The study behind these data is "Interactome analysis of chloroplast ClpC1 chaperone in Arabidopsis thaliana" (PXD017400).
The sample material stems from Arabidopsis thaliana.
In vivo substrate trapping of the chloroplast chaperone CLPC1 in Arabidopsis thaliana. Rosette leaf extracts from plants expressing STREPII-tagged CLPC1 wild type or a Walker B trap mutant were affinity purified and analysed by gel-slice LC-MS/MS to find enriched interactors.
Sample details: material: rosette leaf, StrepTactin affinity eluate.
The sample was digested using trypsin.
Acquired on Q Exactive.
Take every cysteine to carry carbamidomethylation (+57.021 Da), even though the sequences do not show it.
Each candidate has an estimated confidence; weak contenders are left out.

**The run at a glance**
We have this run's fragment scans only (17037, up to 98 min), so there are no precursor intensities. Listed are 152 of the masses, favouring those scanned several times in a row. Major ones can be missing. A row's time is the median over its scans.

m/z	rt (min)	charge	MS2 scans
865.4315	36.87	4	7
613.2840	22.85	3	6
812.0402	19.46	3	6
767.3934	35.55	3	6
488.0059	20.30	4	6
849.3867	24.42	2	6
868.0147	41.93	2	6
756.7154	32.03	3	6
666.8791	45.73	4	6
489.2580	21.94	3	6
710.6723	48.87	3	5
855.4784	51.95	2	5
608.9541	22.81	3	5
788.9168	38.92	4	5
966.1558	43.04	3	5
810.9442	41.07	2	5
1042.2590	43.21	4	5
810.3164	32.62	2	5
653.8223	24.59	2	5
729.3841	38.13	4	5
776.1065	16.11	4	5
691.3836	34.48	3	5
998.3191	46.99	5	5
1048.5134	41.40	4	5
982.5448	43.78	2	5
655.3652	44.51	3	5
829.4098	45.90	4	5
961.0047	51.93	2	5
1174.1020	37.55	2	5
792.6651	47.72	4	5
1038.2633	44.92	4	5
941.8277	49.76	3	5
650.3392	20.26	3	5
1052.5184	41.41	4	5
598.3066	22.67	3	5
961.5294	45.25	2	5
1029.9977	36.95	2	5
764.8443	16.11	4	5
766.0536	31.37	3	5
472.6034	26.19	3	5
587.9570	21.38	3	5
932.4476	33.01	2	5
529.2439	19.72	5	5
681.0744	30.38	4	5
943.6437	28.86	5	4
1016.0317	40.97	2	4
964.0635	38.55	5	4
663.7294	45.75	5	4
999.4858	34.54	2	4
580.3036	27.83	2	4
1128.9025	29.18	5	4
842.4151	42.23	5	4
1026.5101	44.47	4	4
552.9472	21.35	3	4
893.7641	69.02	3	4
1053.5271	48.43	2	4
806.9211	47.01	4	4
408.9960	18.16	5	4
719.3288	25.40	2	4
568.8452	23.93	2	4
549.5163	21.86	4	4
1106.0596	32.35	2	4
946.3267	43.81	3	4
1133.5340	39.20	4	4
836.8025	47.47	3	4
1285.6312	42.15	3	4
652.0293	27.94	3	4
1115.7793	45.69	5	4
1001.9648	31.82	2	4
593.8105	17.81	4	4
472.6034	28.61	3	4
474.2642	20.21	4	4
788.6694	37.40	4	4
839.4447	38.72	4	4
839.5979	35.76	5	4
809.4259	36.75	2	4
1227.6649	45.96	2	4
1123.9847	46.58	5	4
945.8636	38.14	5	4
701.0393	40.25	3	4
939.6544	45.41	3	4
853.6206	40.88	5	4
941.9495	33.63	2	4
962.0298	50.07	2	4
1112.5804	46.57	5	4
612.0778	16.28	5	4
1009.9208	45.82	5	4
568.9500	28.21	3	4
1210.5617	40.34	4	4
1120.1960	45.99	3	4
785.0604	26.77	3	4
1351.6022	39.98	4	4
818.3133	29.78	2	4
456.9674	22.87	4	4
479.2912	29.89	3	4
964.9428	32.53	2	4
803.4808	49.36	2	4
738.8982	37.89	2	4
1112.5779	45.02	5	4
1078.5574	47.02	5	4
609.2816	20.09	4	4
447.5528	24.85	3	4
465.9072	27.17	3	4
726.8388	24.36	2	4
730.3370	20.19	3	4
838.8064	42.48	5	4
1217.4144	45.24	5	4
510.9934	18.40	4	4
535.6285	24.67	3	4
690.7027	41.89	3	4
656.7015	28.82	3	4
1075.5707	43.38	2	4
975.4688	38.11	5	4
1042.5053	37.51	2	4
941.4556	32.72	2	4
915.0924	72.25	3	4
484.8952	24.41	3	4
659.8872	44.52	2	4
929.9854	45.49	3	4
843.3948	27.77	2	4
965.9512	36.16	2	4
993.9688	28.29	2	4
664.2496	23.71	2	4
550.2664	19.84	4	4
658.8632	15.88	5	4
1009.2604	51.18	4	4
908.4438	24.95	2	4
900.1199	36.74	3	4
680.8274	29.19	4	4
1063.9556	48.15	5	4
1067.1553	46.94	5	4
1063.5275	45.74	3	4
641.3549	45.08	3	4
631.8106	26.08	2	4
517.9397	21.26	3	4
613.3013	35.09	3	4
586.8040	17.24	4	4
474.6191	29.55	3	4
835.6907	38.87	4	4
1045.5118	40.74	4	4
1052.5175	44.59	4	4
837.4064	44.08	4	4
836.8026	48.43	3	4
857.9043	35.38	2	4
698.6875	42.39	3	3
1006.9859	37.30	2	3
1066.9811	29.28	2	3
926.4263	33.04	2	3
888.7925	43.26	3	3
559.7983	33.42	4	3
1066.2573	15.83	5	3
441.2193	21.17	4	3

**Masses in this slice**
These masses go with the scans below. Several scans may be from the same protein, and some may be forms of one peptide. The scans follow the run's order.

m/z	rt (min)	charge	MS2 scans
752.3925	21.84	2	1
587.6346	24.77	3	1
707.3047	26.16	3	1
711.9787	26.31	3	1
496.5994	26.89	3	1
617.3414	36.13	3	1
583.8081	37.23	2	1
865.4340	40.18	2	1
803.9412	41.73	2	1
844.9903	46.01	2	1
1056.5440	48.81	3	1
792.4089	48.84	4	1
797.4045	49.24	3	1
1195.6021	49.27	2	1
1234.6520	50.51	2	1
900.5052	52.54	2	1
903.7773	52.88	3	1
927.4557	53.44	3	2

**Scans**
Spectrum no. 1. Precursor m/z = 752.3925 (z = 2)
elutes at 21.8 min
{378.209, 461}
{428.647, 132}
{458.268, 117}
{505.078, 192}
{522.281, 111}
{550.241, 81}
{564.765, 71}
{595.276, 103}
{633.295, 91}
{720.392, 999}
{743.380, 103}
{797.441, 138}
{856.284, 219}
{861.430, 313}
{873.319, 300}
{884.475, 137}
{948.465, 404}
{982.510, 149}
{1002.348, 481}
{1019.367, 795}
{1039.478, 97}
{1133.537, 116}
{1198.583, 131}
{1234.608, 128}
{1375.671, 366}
Annotation: 633.295 y5-H2O, 743.380 parent-H2O^2+, 861.430 y7, 948.465 y8, 982.510 b9, 1133.537 y10, 1198.583 y11-CH4SO, 1375.671 y12
Possible identities:
  KLENASPLEIM(+15.99)DK | 90%
From: 5'-adenylylsulfate reductase 1, chloroplastic (APR1, P92979)

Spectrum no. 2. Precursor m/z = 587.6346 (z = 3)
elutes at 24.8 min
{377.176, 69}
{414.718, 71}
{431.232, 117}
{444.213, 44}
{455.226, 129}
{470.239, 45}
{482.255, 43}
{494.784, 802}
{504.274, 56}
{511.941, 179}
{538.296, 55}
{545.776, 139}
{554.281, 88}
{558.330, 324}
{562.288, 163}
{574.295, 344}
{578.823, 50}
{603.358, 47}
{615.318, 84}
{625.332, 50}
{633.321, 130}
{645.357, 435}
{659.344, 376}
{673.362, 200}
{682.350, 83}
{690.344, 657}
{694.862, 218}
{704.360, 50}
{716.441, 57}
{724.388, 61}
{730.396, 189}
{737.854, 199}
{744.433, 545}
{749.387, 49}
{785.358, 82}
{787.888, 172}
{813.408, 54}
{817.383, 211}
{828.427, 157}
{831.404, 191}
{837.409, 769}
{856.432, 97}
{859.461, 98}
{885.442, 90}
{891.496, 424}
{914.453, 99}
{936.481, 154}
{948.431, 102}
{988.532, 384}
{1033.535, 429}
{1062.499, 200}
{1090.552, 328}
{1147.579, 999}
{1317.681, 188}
Annotation: 444.213 b5, 545.776 y11^2+, 562.288 y5, 574.295 y12^2+, 615.318 y6-H2O, 633.321 y6, 659.344 y14^2+, 690.344 y7, 694.862 y15^2+, 787.888 y17^2+, 831.404 y18^2+, 837.409 y8, 936.481 y9, 1033.535 y10, 1090.552 y11, 1147.579 y12, 1317.681 y14
Possible identities:
  VSDAAGLGGPVFGAGKDDK | 99%
From: hypothetical protein (At2g21820, A0A654EUY9)

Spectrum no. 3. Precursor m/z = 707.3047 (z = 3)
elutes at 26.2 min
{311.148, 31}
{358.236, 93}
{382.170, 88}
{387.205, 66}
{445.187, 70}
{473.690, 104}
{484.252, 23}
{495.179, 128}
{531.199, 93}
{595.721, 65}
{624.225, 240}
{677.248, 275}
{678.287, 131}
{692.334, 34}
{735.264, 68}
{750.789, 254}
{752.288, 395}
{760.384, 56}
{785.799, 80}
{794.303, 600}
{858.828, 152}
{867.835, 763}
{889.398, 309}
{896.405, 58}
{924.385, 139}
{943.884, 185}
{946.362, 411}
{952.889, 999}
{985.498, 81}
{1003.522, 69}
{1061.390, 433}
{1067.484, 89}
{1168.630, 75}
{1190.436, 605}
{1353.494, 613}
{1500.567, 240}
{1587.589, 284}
Annotation: 473.690 y7^2+, 495.179 y3, 531.199 y8^2+, 595.721 y9^2+, 624.225 y4, 677.248 y10^2+, 735.264 y5-NH3, 750.789 y11^2+, 752.288 y5, 785.799 y12-NH3^2+, 794.303 y12^2+, 858.828 y13-H2O^2+, 867.835 y13^2+, 924.385 y14^2+, 943.884 y15-H2O^2+, 946.362 y7, 952.889 y15^2+, 1061.390 y8, 1190.436 y9, 1353.494 y10, 1500.567 y11, 1587.589 y12
Possible identities:
  SKGLFSFYEDGHQECCR | 99%
From: 5'-adenylylsulfate reductase 1, chloroplastic (APR1, P92979)

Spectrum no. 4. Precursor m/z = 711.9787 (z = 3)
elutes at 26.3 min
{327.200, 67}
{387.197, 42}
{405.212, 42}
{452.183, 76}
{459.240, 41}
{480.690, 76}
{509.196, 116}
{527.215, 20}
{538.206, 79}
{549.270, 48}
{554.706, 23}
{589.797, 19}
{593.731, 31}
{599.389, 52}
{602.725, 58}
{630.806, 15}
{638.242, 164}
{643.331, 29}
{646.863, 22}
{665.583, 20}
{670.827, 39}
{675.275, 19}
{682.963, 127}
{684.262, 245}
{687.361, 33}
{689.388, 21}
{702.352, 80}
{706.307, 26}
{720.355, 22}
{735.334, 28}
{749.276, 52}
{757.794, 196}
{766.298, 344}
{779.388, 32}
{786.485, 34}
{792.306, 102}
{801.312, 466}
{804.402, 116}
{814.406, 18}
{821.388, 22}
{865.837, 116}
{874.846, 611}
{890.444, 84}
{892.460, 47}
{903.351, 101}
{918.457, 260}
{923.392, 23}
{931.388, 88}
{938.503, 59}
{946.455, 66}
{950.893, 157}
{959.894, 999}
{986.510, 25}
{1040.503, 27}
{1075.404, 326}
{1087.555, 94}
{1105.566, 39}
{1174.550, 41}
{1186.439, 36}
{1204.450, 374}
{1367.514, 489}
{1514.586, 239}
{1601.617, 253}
Compared with scan 3, this peptide measures about 14.02 Da heavier. Shifted by that mass, divided by the ion's charge: scan 3's y3 to 509.196, y4 to 638.242, y5 to 766.298, y7^2+ to 480.690, y8 to 1075.404.
Annotation: 405.212 int GLFS, 452.183 y6^2+, 480.690 y7^2+, 509.196 y3, 527.215 int SFYE, 538.206 y8^2+, 593.731 y9-H2O^2+, 602.725 y9^2+, 638.242 y4, 682.963 y16^3+, 684.262 y10^2+, 706.307 parent-NH3^3+, 749.276 y5-NH3, 757.794 y11^2+, 766.298 y5, 792.306 y12-H2O^2+, 801.312 y12^2+, 865.837 y13-H2O^2+, 874.846 y13^2+, 903.351 y6, 931.388 y14^2+, 950.893 y15-H2O^2+, 959.894 y15^2+, 1075.404 y8, 1174.550 b10, 1186.439 y9-H2O, 1204.450 y9, 1367.514 y10, 1514.586 y11, 1601.617 y12
Possible identities:
  SKGLFSFYEDGHQECCR(+14.02) | 75%
  SKGLFSFYEDGHQE(+14.02)CCR | 10%
The site of the modification is ambiguous.
From: 5'-adenylylsulfate reductase 1, chloroplastic (APR1, P92979)

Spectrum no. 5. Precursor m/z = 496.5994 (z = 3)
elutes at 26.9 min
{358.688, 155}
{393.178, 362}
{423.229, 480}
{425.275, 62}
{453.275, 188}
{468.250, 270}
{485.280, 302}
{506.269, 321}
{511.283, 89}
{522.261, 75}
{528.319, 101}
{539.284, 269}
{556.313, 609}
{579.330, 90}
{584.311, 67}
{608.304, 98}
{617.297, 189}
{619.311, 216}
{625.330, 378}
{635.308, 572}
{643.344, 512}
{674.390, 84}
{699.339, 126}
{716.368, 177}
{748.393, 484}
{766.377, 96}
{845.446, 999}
Annotation: 393.178 y3, 423.229 y7^2+, 453.275 int PLEI, 468.250 b4-NH3, 485.280 b4, 506.269 y4, 528.319 a5, 539.284 b5-NH3, 556.313 b5, 584.311 int PLEIM, 617.297 y5-H2O, 625.330 b6-H2O, 635.308 y5, 643.344 b6, 699.339 int PLEIMD, 748.393 y6, 845.446 y7
Possible identities:
  KLENASPLEIMDK | 99%
From: 5'-adenylylsulfate reductase 1, chloroplastic (APR1, P92979)

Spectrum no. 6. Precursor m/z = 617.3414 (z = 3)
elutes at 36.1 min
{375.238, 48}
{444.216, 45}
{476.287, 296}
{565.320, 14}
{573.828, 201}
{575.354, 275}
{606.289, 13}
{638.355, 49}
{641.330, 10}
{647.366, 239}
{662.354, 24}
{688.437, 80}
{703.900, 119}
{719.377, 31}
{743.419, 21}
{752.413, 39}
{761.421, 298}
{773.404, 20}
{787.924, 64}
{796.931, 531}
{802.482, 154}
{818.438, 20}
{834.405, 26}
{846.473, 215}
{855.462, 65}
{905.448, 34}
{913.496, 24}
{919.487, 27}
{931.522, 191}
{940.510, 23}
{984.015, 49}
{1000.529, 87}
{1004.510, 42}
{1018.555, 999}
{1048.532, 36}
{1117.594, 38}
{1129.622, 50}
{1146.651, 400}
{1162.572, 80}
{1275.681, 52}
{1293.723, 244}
Annotation: 375.238 y3, 444.216 b5, 476.287 y4, 565.320 y10-NH3^2+, 573.828 y10^2+, 575.354 y5, 638.355 y11-H2O^2+, 647.366 y11^2+, 688.437 y6, 703.900 y12^2+, 752.413 y13-H2O^2+, 761.421 y13^2+, 787.924 y14-H2O^2+, 796.931 y14^2+, 802.482 y7, 846.473 y15^2+, 919.487 b9, 931.522 y8, 1000.529 y9-H2O, 1018.555 y9, 1048.532 b10, 1129.622 y10-NH3, 1146.651 y10, 1162.572 b11, 1275.681 b12, 1293.723 y11
Possible identities:
  SAVADIFKSENLVTLSR | 99%
From: 5'-adenylylsulfate reductase 1, chloroplastic (APR1, P92979)

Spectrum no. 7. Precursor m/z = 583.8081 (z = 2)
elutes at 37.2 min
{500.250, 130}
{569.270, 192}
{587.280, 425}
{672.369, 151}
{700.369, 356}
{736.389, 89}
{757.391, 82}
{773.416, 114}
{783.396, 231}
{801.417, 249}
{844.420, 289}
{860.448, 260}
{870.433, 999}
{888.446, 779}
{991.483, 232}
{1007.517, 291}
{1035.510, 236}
Annotation: 500.250 b4, 569.270 b5-H2O, 587.280 b5, 672.369 a6, 700.369 b6, 773.416 a7, 783.396 b7-H2O, 801.417 b7, 860.448 a8, 870.433 b8-H2O, 888.446 b8, 1007.517 a9, 1035.510 b9
Possible identities:
  RDVESLTSFL | 99%
From: 5'-adenylylsulfate reductase 1, chloroplastic (APR1, P92979)

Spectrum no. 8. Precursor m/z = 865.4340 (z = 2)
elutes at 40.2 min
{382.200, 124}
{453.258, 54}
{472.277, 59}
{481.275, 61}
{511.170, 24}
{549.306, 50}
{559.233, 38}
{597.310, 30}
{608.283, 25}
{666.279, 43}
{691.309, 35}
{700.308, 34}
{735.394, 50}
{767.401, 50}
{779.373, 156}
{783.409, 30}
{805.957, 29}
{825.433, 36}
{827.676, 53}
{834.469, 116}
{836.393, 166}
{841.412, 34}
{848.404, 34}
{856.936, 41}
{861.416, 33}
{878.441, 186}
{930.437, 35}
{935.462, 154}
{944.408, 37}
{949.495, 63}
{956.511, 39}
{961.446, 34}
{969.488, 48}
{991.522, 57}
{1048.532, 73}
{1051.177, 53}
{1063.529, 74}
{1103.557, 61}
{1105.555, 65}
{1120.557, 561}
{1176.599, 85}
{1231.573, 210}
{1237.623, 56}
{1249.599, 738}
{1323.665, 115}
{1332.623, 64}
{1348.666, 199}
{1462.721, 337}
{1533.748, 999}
Annotation: 481.275 b5, 549.306 y4, 735.394 y5, 834.469 y6, 856.936 parent-NH3^2+, 949.495 y7, 1063.529 y8, 1120.557 y9, 1231.573 y10-H2O, 1249.599 y10, 1348.666 y11, 1462.721 y12, 1533.748 y13
Possible identities:
  PVANVEGNDVWNFLR | 90%
From: 5'-adenylylsulfate reductase 1, chloroplastic (APR1, P92979) (or a close relative)

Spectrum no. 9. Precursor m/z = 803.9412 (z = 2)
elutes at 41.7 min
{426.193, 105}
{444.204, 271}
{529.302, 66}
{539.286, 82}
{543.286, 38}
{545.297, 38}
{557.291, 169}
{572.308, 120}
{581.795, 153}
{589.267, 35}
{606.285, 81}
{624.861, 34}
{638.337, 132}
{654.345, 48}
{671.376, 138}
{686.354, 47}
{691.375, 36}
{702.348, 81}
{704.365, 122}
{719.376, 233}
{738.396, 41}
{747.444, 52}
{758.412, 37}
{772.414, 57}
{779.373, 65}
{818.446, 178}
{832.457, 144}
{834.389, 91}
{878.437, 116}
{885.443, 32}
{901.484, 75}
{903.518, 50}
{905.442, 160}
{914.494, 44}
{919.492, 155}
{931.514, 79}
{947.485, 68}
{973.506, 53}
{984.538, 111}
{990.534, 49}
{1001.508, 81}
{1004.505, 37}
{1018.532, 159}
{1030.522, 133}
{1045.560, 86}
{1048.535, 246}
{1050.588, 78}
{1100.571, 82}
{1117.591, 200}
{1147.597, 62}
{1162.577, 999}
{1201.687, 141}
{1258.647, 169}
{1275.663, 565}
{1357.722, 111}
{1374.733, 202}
Compared with scan 6, this peptide measures about 243.13 Da lighter. The peaks in common include that scan's b9, b10, b11 and b12. Moved by the same mass: that scan's y10 to 903.518 (y8 here), y11 to 1050.588 (y9 here).
Annotation: 529.302 a6, 539.286 b6-H2O, 557.291 b6, 581.795 b11^2+, 638.337 b12^2+, 686.354 b7-H2O, 704.365 b7, 738.396 b14^2+, 832.457 b8, 901.484 b9-H2O, 903.518 y8, 919.492 b9, 1030.522 b10-H2O, 1048.535 b10, 1050.588 y9, 1162.577 b11, 1258.647 b12-NH3, 1275.663 b12, 1374.733 b13
Possible identities:
  SAVADIFKSENLVTL | 99%
From: 5'-adenylylsulfate reductase 1, chloroplastic (APR1, P92979)

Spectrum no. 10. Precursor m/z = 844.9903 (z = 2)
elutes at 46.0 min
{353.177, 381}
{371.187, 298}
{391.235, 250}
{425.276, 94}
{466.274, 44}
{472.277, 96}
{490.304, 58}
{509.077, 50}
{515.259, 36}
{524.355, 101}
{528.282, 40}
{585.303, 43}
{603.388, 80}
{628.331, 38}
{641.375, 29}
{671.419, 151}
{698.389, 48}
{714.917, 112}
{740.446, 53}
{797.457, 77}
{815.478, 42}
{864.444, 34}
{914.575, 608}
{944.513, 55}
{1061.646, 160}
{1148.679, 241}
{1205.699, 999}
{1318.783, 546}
Annotation: 391.235 y3, 425.276 int PTIL, 466.274 b4-H2O, 490.304 y4, 603.388 y5, 628.331 b6, 671.419 int PTILVF, 714.917 y13-H2O^2+, 914.575 y8, 1061.646 y9, 1148.679 y10, 1205.699 y11, 1318.783 y12
Possible identities:
  ELQLGSFPTILVFPK | 99%
From: 5'-adenylylsulfate reductase 1, chloroplastic (APR1, P92979) (or a close relative)

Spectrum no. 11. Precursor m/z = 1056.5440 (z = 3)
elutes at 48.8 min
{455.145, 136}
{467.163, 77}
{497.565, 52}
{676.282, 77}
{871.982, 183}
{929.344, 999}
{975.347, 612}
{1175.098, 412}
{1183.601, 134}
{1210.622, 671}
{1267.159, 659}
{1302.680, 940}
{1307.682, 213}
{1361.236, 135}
Annotation: 871.982 y15^2+, 1175.098 y21^2+, 1210.622 y22^2+, 1267.159 y23^2+, 1302.680 y24^2+
Possible identities:
  YGNDIAIAFSGAEDVALIEYAHLTGRPFR picked at isotope +1 | 60%
From: 5'-adenylylsulfate reductase 1, chloroplastic (APR1, P92979), if the peptide is right

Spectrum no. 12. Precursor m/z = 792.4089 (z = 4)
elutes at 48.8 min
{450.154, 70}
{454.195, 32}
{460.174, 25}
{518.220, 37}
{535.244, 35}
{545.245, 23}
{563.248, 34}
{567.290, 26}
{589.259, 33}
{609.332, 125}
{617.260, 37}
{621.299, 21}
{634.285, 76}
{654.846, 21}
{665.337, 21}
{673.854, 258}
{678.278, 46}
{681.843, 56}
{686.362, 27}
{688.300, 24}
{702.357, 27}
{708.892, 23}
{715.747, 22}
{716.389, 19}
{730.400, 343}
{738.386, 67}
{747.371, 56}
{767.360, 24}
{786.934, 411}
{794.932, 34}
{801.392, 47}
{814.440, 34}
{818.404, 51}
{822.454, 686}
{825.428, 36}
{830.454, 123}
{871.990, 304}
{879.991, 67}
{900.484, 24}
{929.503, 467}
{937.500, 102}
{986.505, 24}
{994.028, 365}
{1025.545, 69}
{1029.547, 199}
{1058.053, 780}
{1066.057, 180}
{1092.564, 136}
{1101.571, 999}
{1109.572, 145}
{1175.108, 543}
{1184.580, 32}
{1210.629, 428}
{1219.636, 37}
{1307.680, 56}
Annotation: 545.245 b5-H2O, 563.248 b5, 609.332 y10^2+, 617.260 b6-NH3, 634.285 b6, 665.337 y11-NH3^2+, 673.854 y11^2+, 716.389 y6-NH3, 730.400 y12^2+, 747.371 b7, 786.934 y13^2+, 818.404 b8, 822.454 y14^2+, 871.990 y15^2+, 929.503 y16^2+, 994.028 y17^2+, 1029.547 y18^2+, 1058.053 y19^2+, 1092.564 y20-H2O^2+, 1101.571 y20^2+, 1175.108 y21^2+, 1210.629 y22^2+
Possible identities:
  YGNDIAIAFSGAEDVALIEYAHLTGRPFR | 99%
From: 5'-adenylylsulfate reductase 1, chloroplastic (APR1, P92979)

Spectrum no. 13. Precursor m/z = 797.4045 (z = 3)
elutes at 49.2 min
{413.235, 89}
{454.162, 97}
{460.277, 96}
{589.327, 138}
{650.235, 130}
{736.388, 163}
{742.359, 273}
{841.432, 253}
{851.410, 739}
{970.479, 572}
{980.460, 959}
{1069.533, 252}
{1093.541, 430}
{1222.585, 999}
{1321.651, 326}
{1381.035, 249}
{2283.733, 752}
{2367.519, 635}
Annotation: 413.235 b4, 460.277 y4, 589.327 y5, 736.388 y6, 742.359 b7, 841.432 b8, 851.410 y7, 970.479 b9, 980.460 y8, 1069.533 b10, 1093.541 y9, 1222.585 y10, 1321.651 y11
Possible identities:
  VAEIAEEVEVVEIEDFEELAK | 99%
From: 5'-adenylylsulfate reductase 1, chloroplastic (APR1, P92979)

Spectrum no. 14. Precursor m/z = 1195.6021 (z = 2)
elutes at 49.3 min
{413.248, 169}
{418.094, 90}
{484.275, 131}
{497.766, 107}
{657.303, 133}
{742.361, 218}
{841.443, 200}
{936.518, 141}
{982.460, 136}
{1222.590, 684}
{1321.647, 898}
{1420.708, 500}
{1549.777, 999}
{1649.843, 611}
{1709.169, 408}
Same neutral mass as scan 13, at another charge and at about the same time. The peaks in common include that scan's b7, b8, y10 and y11.
Annotation: 413.248 b4, 484.275 b5, 742.361 b7, 841.443 b8, 1222.590 y10, 1321.647 y11, 1420.708 y12, 1549.777 y13
Possible identities:
  VAEIAEEVEVVEIEDFEELAK | 90%
From: 5'-adenylylsulfate reductase 1, chloroplastic (APR1, P92979)

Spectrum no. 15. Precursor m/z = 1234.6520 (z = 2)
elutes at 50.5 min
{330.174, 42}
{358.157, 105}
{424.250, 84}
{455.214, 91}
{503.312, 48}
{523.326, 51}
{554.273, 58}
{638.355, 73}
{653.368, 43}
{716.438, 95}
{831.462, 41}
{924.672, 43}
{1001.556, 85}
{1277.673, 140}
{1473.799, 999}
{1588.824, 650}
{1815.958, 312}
Annotation: 358.157 b3, 455.214 b4, 503.312 y5, 523.326 int PVVQV, 554.273 b5, 638.355 int PVVQVD, 716.438 y8, 831.462 y9, 1001.556 y11, 1277.673 y13, 1473.799 y15, 1588.824 y16, 1815.958 y18
Possible identities:
  (+27.99)-SEIPVVQVDPVFEGLDGGVGSLVK | 20%
  S(+27.99)EIPVVQVDPVFEGLDGGVGSLVK | 15%
The site of the modification is ambiguous.
From: 5'-adenylylsulfate reductase 1, chloroplastic (APR1, P92979) (or a close relative), if the peptide is right

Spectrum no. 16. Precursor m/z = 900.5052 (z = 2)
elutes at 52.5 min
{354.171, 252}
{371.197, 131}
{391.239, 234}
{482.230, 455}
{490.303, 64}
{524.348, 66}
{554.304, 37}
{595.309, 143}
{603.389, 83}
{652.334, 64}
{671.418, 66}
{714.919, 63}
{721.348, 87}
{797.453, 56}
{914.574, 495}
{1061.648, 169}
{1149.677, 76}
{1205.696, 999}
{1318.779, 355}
Compared with scan 10, this peptide measures about 111.03 Da heavier. Shared peaks include that scan's y3, y4, y5, y8, y9, y11 and y12.
Annotation: 354.171 b3, 371.197 int ELQ, 391.239 y3, 482.230 b4, 490.303 y4, 524.348 int PTILV, 595.309 b5, 603.389 y5, 652.334 b6, 671.418 int PTILVF, 714.919 y13-H2O^2+, 721.348 b7-H2O, 914.574 y8, 1061.648 y9, 1205.696 y11, 1318.779 y12
Possible identities:
  (-17.03)-QELQLGSFPTILVFPK | 99%
From: 5'-adenylylsulfate reductase 1, chloroplastic (APR1, P92979)

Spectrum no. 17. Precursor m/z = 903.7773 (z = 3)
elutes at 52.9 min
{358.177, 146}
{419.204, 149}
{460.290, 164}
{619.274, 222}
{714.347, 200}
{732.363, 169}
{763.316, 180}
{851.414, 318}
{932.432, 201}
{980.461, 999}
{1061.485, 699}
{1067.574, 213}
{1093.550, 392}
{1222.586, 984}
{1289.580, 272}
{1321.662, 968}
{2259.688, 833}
Compared with scan 13, this peptide measures about 319.12 Da heavier. The peaks in common include scan 13's y7, y8, y9, y10 and y11. Moved by the same mass: scan 13's b4 to 732.363 (b7 here), b7 to 1061.485 (b10 here), b9 to 1289.580 (b12 here).
Annotation: 419.204 b4, 619.274 b6, 714.347 b7-H2O, 732.363 b7, 851.414 y7, 932.432 b9, 980.461 y8, 1061.485 b10, 1093.550 y9, 1222.586 y10, 1289.580 b12, 1321.662 y11
Possible identities:
  ATM(+15.99)VAEIAEEVEVVEIEDFEELAK | 90%
From: 5'-adenylylsulfate reductase 1, chloroplastic (APR1, P92979)

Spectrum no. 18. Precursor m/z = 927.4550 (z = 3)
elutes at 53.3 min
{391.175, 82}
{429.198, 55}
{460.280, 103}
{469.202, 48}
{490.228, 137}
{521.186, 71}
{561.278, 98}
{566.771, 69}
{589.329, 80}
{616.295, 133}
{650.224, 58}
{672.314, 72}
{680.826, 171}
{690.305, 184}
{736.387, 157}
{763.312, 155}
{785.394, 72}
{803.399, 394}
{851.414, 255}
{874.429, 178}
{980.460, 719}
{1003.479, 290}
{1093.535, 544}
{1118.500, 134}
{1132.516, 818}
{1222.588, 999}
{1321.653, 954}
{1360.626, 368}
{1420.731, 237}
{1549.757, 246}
Compared with scan 17, this peptide measures about 71.03 Da heavier. The peaks in common include scan 17's y7, y8, y9, y10 and y11. Moved by the same mass: that scan's b4 to 490.228 (b5 here), b6 to 690.305 (b7 here), b7 to 803.399 (b8 here), b9 to 1003.479 (b10 here), b10 to 1132.516 (b11 here).
Annotation: 429.198 int AEEV, 460.280 y4, 490.228 b5, 521.186 int EDFE, 561.278 b6, 589.329 y5, 672.314 b7-H2O, 690.305 b7, 736.387 y6, 785.394 b8-H2O, 803.399 b8, 851.414 y7, 874.429 b9, 980.460 y8, 1003.479 b10, 1093.535 y9, 1132.516 b11, 1222.588 y10, 1321.653 y11, 1360.626 b13, 1420.731 y12, 1549.757 y13
Possible identities:
  AATM(+15.99)VAEIAEEVEVVEIEDFEELAK | 99%
From: 5'-adenylylsulfate reductase 1, chloroplastic (APR1, P92979)

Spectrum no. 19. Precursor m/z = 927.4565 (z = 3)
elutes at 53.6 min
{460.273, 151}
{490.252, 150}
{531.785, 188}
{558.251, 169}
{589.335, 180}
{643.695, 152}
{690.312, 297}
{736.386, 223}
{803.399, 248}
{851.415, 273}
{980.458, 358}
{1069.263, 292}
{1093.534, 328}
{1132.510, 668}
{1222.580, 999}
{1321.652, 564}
Same precursor as scan 18 and at about the same time. The peaks in common include that scan's b11, y4, y6, y7, y8, y9, y10 and y11.
Annotation: 460.273 y4, 690.312 b7, 736.386 y6, 803.399 b8, 851.415 y7, 980.458 y8, 1093.534 y9, 1132.510 b11, 1222.580 y10, 1321.652 y11
Possible identities:
  AATM(+15.99)VAEIAEEVEVVEIEDFEELAK | 90%
From: 5'-adenylylsulfate reductase 1, chloroplastic (APR1, P92979)

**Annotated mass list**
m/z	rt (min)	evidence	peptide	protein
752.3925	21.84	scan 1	KLENASPLEIM(+15.99)DK	APR1
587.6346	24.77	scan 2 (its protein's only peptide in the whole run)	VSDAAGLGGPVFGAGKDDK	hypothetical protein (A0A654EUY9) (rests on one peptide)
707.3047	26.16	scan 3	SKGLFSFYEDGHQECCR	APR1
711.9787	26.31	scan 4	SKGLFSFYEDGHQECCR(+14.02) (site uncertain)	APR1
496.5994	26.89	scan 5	KLENASPLEIMDK	APR1
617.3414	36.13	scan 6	SAVADIFKSENLVTLSR	APR1
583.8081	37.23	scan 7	RDVESLTSFL	APR1
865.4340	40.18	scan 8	PVANVEGNDVWNFLR	APR1 (or a close relative)
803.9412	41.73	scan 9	SAVADIFKSENLVTL	APR1
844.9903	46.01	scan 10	ELQLGSFPTILVFPK	APR1 (or a close relative)
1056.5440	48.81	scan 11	YGNDIAIAFSGAEDVALIEYAHLTGRPFR picked at isotope +1 (uncertain)	APR1, if the peptide is right
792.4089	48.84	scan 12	YGNDIAIAFSGAEDVALIEYAHLTGRPFR	APR1
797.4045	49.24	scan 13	VAEIAEEVEVVEIEDFEELAK	APR1
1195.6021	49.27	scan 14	VAEIAEEVEVVEIEDFEELAK	APR1
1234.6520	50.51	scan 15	(+27.99)-SEIPVVQVDPVFEGLDGGVGSLVK (only a guess)	APR1 (or a close relative), if the peptide is right
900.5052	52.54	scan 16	(-17.03)-QELQLGSFPTILVFPK	APR1
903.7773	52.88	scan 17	ATM(+15.99)VAEIAEEVEVVEIEDFEELAK	APR1
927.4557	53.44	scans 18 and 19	AATM(+15.99)VAEIAEEVEVVEIEDFEELAK	APR1

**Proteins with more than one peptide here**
- Scans 1, 3, 4, 5, 6, 7, 8, 9, 10, 12, 13, 14, 16, 17, 18 and 19: 12 peptides of 5'-adenylylsulfate reductase 1, chloroplastic (APR1, P92979). These scans cover residues 74-111, 116-144, 188-204, 261-275, 344-360, 424-439 and 452-461 of its 465 residues. 2 of the peptides could also come from a close relative. Scans 11 and 15 may belong here too.